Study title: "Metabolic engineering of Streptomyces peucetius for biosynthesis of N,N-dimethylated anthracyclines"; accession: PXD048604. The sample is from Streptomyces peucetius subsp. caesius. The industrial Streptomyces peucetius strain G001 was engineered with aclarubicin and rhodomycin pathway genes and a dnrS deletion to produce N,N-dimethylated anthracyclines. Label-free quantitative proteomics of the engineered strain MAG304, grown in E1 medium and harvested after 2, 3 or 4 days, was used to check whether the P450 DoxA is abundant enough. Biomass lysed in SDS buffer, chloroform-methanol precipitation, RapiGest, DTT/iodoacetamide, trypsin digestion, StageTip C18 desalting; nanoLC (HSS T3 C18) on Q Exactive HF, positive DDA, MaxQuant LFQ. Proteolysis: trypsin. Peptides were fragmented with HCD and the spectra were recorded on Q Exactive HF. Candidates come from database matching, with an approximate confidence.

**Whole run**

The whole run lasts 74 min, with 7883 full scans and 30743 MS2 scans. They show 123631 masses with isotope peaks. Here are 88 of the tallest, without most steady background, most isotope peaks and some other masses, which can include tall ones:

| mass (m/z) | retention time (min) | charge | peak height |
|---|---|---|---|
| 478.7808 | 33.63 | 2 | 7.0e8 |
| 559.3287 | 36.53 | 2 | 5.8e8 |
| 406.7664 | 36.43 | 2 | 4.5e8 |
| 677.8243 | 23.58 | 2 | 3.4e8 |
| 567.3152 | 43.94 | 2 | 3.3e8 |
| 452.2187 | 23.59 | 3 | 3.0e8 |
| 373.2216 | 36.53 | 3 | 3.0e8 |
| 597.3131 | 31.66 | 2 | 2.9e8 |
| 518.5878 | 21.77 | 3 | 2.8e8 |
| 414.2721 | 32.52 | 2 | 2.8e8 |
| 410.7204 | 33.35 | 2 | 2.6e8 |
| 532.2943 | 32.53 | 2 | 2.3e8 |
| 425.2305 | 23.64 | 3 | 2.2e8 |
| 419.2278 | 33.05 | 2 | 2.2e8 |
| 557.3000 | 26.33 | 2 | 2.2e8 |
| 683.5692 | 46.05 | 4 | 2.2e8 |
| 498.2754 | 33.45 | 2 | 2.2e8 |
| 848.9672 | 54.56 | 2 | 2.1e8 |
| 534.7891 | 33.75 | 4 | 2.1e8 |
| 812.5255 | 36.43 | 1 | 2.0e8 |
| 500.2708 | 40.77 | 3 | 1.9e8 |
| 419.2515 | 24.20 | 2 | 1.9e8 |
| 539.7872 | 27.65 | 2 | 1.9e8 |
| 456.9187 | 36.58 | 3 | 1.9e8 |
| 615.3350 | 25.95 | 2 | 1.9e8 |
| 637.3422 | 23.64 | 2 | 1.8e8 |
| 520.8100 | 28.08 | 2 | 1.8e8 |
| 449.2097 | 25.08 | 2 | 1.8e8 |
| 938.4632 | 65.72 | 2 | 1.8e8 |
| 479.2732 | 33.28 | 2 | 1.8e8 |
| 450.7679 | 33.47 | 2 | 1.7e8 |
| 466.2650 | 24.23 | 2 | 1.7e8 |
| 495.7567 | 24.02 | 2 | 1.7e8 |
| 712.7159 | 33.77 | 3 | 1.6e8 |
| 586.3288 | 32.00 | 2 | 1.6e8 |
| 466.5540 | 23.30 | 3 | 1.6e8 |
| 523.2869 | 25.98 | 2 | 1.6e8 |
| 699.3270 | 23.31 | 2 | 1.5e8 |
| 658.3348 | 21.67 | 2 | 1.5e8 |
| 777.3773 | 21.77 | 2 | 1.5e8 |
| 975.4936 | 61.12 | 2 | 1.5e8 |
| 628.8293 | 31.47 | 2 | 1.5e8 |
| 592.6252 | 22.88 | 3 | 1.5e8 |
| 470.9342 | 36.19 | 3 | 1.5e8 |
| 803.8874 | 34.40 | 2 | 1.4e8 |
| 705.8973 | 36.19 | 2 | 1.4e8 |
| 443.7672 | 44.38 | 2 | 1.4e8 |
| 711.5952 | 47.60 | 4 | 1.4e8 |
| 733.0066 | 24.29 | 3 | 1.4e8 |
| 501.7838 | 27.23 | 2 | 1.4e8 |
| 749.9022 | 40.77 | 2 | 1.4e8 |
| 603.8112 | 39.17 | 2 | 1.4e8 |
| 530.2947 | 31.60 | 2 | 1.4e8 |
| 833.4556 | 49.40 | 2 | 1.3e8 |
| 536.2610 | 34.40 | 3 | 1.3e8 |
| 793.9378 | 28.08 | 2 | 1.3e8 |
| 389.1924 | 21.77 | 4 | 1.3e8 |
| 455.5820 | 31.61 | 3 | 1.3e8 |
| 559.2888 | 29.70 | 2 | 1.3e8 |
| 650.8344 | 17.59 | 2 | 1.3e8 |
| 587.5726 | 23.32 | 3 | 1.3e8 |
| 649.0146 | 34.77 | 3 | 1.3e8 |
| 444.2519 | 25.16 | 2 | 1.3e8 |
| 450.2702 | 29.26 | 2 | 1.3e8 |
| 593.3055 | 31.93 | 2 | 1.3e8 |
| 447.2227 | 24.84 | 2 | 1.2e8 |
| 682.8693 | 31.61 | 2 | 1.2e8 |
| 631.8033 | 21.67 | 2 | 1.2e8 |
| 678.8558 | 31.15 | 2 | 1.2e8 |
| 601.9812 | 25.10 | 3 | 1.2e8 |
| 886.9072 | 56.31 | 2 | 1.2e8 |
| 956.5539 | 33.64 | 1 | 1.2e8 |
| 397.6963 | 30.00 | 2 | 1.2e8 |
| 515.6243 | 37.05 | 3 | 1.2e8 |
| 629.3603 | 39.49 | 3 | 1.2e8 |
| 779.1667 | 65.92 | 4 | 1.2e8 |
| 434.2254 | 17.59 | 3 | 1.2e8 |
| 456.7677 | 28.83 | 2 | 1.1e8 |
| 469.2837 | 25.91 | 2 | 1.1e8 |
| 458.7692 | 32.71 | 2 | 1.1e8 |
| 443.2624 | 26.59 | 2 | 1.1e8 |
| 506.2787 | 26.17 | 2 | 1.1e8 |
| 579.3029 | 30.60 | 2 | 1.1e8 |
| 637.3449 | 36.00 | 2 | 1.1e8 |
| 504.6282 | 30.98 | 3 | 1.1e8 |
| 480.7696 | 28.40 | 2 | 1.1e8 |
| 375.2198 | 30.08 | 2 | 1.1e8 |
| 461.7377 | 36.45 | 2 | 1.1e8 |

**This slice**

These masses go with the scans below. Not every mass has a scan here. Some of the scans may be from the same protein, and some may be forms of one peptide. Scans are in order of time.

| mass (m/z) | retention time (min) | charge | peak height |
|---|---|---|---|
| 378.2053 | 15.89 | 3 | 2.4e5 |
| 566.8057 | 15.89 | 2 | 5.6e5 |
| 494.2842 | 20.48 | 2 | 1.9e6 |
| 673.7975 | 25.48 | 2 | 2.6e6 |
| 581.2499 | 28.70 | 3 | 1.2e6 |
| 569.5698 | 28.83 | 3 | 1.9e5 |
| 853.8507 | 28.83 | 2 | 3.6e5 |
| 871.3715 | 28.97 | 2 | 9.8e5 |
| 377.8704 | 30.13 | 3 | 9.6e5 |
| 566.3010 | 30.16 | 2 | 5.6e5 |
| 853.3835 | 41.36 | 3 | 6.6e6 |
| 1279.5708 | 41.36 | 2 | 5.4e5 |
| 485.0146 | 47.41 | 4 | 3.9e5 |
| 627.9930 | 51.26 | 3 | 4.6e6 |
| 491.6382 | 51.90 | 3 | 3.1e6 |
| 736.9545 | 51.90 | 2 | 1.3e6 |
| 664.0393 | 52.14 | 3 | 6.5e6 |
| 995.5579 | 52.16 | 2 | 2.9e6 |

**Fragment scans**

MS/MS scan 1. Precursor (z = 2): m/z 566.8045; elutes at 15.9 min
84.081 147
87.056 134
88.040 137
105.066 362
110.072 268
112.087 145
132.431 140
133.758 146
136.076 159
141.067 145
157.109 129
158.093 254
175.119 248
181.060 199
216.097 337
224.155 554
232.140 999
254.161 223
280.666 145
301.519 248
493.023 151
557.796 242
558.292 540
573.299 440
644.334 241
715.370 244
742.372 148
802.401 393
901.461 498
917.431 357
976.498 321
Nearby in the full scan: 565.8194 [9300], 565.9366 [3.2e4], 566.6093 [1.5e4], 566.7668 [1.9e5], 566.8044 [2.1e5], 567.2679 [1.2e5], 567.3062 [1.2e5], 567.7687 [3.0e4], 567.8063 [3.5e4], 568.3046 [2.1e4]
Annotated peaks: 175.119 = y1, 232.140 = y2, 742.372 = y7, 976.498 = y9, 254.161 = b2, 901.461 = b8, 157.109 = y1-H2O, 158.093 = y1-NH3, 557.796 = parent-H2O 2+, 558.292 = parent-NH3 2+, 88.040 = Imm-D, 110.072 = Imm-H, 112.087 = Imm-R-NH3
Sequence: RPHPLQGDGR - 99%
Probably co-isolated: SQDSAAPETAR, 2+, precursor 566.77. Ions: 216.097 = b2, 573.299 = y5, 644.334 = y6, 715.370 = y7, 802.401 = y8, 917.431 = y9

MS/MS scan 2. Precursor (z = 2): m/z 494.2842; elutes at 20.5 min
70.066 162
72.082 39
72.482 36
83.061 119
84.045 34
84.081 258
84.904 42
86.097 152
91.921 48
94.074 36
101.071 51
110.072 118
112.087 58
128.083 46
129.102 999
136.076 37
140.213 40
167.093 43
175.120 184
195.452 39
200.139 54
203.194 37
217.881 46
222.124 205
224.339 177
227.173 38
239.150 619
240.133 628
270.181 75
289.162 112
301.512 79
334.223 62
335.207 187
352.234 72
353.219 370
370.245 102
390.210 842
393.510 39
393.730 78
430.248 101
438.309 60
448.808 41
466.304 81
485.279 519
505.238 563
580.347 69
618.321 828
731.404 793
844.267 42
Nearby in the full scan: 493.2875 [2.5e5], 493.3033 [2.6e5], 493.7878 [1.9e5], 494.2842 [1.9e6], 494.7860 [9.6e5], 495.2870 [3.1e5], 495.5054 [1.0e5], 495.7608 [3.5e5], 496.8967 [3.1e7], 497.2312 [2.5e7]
Annotated peaks: 175.120 = y1, 289.162 = y3, 390.210 = y4, 505.238 = y5, 618.321 = y6, 731.404 = y7, 370.245 = b3, 239.150 = b2-H2O, 240.133 = b2-NH3, 352.234 = b3-H2O, 353.219 = b3-NH3, 466.304 = b4-NH3, 580.347 = b5-H2O, 101.071 = a1, 485.279 = parent-H2O 2+, 84.045 = Imm-Q-NH3, 84.081 = Imm-K-NH3, 86.097 = Imm-L/I, 112.087 = Imm-R-NH3
Sequence: QKILDTGGR - 99%

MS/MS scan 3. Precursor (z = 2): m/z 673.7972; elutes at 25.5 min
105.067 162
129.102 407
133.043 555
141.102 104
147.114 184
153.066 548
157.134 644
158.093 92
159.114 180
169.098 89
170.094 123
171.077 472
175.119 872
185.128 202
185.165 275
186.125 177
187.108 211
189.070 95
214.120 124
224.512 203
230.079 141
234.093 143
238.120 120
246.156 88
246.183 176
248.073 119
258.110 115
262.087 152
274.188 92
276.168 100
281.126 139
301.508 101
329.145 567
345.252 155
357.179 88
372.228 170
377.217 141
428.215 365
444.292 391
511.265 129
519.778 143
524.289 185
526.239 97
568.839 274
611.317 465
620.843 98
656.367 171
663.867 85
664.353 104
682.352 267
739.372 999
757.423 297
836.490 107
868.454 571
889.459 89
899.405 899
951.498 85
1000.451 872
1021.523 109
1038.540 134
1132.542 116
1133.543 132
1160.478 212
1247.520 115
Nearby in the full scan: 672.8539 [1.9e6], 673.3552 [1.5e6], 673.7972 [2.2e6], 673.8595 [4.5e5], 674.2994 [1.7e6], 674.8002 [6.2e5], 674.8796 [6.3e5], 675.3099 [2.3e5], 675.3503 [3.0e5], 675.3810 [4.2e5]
Annotated peaks: 175.119 = y1, 276.168 = y2, 377.217 = y3, 524.289 = y4, 611.317 = y5, 682.352 = y6, 739.372 = y7, 899.405 = y8, 1000.451 = y9, 1160.478 = y10, 1247.520 = y11, 187.108 = b2, 158.093 = y1-NH3, 664.353 = y6-H2O, 169.098 = b2-H2O, 159.114 = a2, 133.043 = Imm-C(cam)
Sequence: VSC(cam)TC(cam)GASFTTR - 99%

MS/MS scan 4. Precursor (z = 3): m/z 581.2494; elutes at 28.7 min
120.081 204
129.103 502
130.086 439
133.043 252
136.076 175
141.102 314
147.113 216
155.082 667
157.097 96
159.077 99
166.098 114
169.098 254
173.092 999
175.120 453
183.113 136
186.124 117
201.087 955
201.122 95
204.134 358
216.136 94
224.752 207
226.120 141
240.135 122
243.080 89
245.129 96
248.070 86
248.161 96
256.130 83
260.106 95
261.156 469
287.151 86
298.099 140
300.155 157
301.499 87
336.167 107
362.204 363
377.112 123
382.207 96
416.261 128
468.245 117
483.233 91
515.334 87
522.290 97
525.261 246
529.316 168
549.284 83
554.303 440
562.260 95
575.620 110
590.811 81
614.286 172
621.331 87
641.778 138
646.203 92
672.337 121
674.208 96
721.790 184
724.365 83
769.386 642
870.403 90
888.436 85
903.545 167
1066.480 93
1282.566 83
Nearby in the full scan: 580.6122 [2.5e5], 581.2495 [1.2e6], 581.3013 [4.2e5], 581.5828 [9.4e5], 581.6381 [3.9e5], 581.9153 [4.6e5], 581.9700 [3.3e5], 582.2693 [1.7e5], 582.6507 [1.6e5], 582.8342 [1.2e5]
Annotated peaks: no ion series assigned
Sequence: unassigned

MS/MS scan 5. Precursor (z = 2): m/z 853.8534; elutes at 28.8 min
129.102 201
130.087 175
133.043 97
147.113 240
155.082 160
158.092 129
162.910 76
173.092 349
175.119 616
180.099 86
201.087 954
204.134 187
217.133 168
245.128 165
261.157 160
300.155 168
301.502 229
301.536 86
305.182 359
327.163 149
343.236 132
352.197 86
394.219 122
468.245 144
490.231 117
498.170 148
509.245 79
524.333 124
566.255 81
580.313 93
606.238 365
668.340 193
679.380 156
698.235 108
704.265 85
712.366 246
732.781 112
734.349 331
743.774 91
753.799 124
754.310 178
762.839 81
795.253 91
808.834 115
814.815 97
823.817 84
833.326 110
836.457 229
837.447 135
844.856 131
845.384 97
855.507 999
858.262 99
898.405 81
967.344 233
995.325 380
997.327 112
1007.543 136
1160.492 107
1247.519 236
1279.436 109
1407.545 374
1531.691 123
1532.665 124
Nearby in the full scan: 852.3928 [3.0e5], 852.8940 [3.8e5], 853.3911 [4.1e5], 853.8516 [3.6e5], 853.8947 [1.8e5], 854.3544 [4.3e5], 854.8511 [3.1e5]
Annotated peaks: 147.113 = y1, 204.134 = y2, 305.182 = y3, 468.245 = y4, 712.366 = y6, 1160.492 = y9, 1247.519 = y10, 1407.545 = y11, 704.265 = y11 2+, 753.799 = y12 2+, 201.087 = b2, 300.155 = b3, 698.235 = b6, 858.262 = b7, 995.325 = b8, 498.170 = b8 2+, 129.102 = y1-H2O, 130.087 = y1-NH3, 173.092 = a2, 133.043 = Imm-C(cam)
Sequence: AEVC(cam)SEC(cam)HPFYTGK with a sodium ion in place of a proton (+21.982 Da) (unlocalised) - 90%

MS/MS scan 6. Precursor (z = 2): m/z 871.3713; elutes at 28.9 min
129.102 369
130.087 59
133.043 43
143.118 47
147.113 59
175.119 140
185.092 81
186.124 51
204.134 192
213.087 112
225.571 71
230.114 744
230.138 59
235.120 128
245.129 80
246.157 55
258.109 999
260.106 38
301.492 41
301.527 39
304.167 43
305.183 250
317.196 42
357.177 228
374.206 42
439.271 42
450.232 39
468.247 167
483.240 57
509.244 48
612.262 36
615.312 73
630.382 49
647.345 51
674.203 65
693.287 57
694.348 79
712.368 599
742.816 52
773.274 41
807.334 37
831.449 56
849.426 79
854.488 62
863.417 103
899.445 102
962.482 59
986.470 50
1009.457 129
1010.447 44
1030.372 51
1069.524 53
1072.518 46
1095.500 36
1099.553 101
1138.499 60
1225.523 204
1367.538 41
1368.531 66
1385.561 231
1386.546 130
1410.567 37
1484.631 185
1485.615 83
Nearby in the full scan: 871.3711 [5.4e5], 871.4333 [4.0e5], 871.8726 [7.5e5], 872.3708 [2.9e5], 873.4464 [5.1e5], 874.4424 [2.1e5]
Compared with scan 5, the neutral mass is about 35.04 Da heavier. The peaks in common include scan 5's y1, y2, y3, y4 and y6. Moved by the same mass: scan 5's b8 to 1030.372.
Annotated peaks: 147.113 = y1, 204.134 = y2, 305.183 = y3, 468.247 = y4, 615.312 = y5, 712.368 = y6, 849.426 = y7, 1009.457 = y8, 1138.499 = y9, 1225.523 = y10, 1385.561 = y11, 693.287 = y11 2+, 1484.631 = y12, 742.816 = y12 2+, 807.334 = y13 2+, 258.109 = b2, 357.177 = b3, 1030.372 = b8, 129.102 = y1-H2O, 130.087 = y1-NH3, 186.124 = y2-H2O, 450.232 = y4-H2O, 1368.531 = y11-NH3, 230.114 = a2, 235.120 = internal HP, 245.129 = internal PF, 260.106 = internal VC(cam), 133.043 = Imm-C(cam)
Sequence: (cam)-AEVC(cam)SEC(cam)HPFYTGK - 80%

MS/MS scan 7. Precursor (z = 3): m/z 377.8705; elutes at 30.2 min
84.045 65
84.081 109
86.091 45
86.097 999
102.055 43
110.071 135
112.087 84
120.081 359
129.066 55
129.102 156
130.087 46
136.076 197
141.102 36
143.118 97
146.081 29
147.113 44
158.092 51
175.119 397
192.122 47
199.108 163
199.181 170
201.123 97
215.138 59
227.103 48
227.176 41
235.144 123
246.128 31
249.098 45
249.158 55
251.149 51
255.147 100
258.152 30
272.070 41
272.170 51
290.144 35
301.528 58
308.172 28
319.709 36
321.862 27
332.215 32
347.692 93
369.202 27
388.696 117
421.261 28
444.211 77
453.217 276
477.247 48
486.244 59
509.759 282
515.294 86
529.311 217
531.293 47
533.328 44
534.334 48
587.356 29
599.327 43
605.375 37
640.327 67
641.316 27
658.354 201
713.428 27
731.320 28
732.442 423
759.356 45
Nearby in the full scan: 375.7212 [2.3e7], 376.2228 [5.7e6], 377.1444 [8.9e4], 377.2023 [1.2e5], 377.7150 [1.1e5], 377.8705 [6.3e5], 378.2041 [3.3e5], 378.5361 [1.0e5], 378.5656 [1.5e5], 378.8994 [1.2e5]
Annotated peaks: 175.119 = y1, 290.144 = y2, 388.696 = y6 2+, 453.217 = y7 2+, 509.759 = y8 2+, 227.176 = b2, 158.092 = y1-NH3, 486.244 = y4-NH3, 599.327 = y5-NH3, 759.356 = y6-NH3, 444.211 = y7-H2O 2+, 199.181 = a2, 84.045 = Imm-E-H2O, 86.097 = Imm-L/I, 102.055 = Imm-E, 112.087 = Imm-R-NH3
Sequence: LLEC(cam)LGRDR - 90%

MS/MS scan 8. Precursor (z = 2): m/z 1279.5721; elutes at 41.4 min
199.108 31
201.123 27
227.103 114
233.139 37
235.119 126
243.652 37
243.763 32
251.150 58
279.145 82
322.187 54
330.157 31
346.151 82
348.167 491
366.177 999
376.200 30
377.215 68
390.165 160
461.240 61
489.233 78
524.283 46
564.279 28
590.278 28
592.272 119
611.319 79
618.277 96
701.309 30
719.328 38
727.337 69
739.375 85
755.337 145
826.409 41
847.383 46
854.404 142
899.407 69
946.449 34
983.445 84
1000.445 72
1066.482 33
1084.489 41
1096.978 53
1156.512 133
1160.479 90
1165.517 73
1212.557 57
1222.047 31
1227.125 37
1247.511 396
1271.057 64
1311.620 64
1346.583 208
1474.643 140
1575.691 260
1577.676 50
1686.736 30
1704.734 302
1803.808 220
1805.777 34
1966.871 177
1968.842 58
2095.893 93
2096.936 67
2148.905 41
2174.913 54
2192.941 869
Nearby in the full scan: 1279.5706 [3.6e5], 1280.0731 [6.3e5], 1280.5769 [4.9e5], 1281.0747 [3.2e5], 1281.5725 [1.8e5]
Compared with scan 3, this peptide measures about 1211.55 Da heavier. Recurring here: that scan's y3, y4, y5, y7, y8, y9, y10 and y11.
Annotated peaks: 377.215 = y3, 524.283 = y4, 611.319 = y5, 739.375 = y7, 899.407 = y8, 1000.445 = y9, 1160.479 = y10, 1247.511 = y11, 1346.583 = y12, 1474.643 = y13, 1575.691 = y14, 1704.734 = y15, 1803.808 = y16, 1966.871 = y17, 2095.893 = y18, 2192.941 = y19, 1096.978 = y19 2+, 1165.517 = y20 2+, 1222.047 = y21 2+, 366.177 = b3, 592.272 = b5, 755.337 = b6, 854.404 = b7, 983.445 = b8, 1084.489 = b9, 1212.557 = b10, 1311.620 = b11, 1686.736 = y15-H2O, 1156.512 = y20-H2O 2+, 348.167 = b3-H2O, 1066.482 = b9-H2O, 201.123 = a2, 564.279 = a5, 727.337 = a6, 826.409 = a7, 1271.057 = parent-NH3 2+, 199.108 = internal PE-CO, 227.103 = internal PE, 235.119 = internal HP, 251.150 = internal IH, 390.165 = internal PEY, 489.233 = internal PEYV, 618.277 = internal PEYVE, 719.328 = internal PEYVET
Sequence: DIHPEYVETQVSC(cam)TC(cam)GASFTTR - 99%

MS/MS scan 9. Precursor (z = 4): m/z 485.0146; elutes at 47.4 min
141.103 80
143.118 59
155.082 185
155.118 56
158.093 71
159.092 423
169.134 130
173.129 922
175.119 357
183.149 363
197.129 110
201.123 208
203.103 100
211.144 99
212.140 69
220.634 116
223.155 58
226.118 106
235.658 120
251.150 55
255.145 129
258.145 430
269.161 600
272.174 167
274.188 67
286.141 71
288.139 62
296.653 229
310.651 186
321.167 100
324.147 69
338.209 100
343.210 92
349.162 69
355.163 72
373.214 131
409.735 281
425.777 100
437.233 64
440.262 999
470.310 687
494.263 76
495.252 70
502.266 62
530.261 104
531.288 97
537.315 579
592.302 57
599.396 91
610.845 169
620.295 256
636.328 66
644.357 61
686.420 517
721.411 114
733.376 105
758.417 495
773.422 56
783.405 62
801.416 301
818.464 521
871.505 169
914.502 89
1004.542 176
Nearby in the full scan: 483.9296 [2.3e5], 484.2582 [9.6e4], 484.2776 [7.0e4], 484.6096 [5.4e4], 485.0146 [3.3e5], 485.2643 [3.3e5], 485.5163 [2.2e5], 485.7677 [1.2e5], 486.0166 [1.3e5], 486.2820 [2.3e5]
Annotated peaks: 175.119 = y1, 274.188 = y2, 470.310 = y4, 235.658 = y4 2+, 721.411 = y7, 818.464 = y8, 409.735 = y8 2+, 1004.542 = y9, 373.214 = y10 3+, 201.123 = b2, 158.093 = y1-NH3, 494.263 = y9-NH3 2+, 783.405 = y14-NH3 2+, 173.129 = a2, 226.118 = internal PGA, 349.162 = internal PGGH, 437.233 = internal WHI, 620.295 = internal PGAAWH, 159.092 = Imm-W
Sequence: TVPGAAWHIWPGGHPVVR - 90%

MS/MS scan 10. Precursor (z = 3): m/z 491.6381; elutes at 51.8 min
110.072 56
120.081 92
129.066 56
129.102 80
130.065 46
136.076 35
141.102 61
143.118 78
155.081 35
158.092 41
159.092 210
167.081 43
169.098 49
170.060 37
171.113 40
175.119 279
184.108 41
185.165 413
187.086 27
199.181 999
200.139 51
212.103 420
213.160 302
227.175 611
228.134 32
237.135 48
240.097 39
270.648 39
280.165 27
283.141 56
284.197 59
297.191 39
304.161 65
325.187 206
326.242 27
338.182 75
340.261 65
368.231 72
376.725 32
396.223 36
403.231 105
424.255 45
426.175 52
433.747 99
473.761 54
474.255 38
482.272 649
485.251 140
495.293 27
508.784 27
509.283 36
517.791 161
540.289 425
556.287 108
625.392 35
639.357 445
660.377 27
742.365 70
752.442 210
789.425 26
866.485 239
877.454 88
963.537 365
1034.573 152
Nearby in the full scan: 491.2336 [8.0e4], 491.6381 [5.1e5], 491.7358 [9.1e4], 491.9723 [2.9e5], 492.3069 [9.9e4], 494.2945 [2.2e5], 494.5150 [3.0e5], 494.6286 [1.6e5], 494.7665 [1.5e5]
Annotated peaks: 175.119 = y1, 304.161 = y2, 403.231 = y3, 540.289 = y4, 270.648 = y4 2+, 639.357 = y5, 752.442 = y6, 376.725 = y6 2+, 866.485 = y7, 433.747 = y7 2+, 963.537 = y8, 482.272 = y8 2+, 1034.573 = y9, 517.791 = y9 2+, 227.175 = b2, 340.261 = b3, 158.092 = y1-NH3, 473.761 = y8-NH3 2+, 508.784 = y9-H2O 2+, 509.283 = y9-NH3 2+, 199.181 = a2, 141.102 = internal AP-CO, 143.118 = internal VA-CO, 169.098 = internal AP, 171.113 = internal VA, 184.108 = internal PN-CO, 185.165 = internal LV-CO, 200.139 = internal NI-CO, 212.103 = internal PN, 213.160 = internal LV, 228.134 = internal NI, 237.135 = internal VH, 283.141 = internal APN, 284.197 = internal LVA, 325.187 = internal PNI, 326.242 = internal LLV, 396.223 = internal APNI, 424.255 = internal PNIV, 110.072 = Imm-H
Sequence: LLLVAPNIVHVER - 99%

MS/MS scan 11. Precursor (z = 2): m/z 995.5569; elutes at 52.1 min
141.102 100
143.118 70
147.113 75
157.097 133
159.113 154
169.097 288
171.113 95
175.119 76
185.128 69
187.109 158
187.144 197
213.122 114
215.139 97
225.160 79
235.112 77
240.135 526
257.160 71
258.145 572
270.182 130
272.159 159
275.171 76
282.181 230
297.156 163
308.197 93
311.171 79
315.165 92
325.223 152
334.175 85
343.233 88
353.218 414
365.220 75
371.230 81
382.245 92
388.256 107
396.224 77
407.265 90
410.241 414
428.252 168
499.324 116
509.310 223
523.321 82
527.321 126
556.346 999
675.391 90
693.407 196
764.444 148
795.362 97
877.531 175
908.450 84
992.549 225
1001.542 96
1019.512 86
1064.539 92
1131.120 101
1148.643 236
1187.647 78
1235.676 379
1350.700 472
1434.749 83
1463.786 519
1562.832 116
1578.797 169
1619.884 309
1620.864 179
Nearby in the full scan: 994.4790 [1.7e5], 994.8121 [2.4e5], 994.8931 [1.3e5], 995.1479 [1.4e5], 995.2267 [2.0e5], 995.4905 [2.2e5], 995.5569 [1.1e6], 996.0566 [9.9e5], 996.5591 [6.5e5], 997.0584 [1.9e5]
Annotated peaks: 147.113 = y1, 275.171 = y2, 388.256 = y3, 556.346 = y5, 693.407 = y6, 764.444 = y7, 877.531 = y8, 992.549 = y9, 1148.643 = y11, 1235.676 = y12, 1350.700 = y13, 1463.786 = y14, 1619.884 = y16, 157.097 = b2, 258.145 = b3, 371.230 = b4, 428.252 = b5, 527.321 = b6, 1434.749 = b15, 257.160 = y2-H2O, 240.135 = b3-H2O, 353.218 = b4-H2O, 410.241 = b5-H2O, 509.310 = b6-H2O, 343.233 = a4, 499.324 = a6, 141.102 = internal PA-CO, 143.118 = internal IG-CO, 169.097 = internal PA, 171.113 = internal IG, 185.128 = internal IA, 187.144 = internal TI-CO, 215.139 = internal TI, 270.182 = internal IGV, 272.159 = internal TIG, 282.181 = internal PAL
Sequence: GVTIGVLDSGVDIAHPALQK - 99%

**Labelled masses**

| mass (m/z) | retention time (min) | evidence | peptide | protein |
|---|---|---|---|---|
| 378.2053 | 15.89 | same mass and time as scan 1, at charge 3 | RPHPLQGDGR | rapZ |
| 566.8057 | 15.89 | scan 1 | RPHPLQGDGR | rapZ |
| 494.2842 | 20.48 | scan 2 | QKILDTGGR | rpmE |
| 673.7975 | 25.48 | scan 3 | VSC(cam)TC(cam)GASFTTR | rpmE |
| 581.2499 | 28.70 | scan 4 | not assigned | - |
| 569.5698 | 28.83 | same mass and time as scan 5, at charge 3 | AEVC(cam)SEC(cam)HPFYTGK and a sodium ion in place of a proton (+21.982 Da), position not fixed by the fragments | rpmE |
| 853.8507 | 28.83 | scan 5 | AEVC(cam)SEC(cam)HPFYTGK plus a sodium ion in place of a proton (+21.982 Da), site not determined | rpmE |
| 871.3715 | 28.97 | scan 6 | (cam)-AEVC(cam)SEC(cam)HPFYTGK (uncertain) | rpmE, if the peptide is right |
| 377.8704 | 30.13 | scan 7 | LLEC(cam)LGRDR | Rne/Rng family ribonuclease (A0ABY6I5J3) |
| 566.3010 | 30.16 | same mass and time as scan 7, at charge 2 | LLEC(cam)LGRDR | Rne/Rng family ribonuclease (A0ABY6I5J3) |
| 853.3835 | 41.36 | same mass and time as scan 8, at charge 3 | DIHPEYVETQVSC(cam)TC(cam)GASFTTR | rpmE |
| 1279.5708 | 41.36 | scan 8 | DIHPEYVETQVSC(cam)TC(cam)GASFTTR | rpmE |
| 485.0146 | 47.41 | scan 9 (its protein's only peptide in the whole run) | TVPGAAWHIWPGGHPVVR | DUF6278 family protein (A0ABY6IET9) (rests on one peptide) |
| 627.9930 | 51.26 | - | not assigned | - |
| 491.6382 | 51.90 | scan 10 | LLLVAPNIVHVER | - |
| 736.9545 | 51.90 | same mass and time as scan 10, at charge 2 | LLLVAPNIVHVER | - |
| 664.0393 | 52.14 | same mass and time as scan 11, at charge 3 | GVTIGVLDSGVDIAHPALQK | - |
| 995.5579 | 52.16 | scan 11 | GVTIGVLDSGVDIAHPALQK | - |

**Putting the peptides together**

- Scans 2, 3, 5 and 8: 4 peptides of Large ribosomal subunit protein bL31 (rpmE, A0ABY6IBP4). These scans cover residues 4-25 and 35-57 of its 74 residues. Scan 6 may belong here too.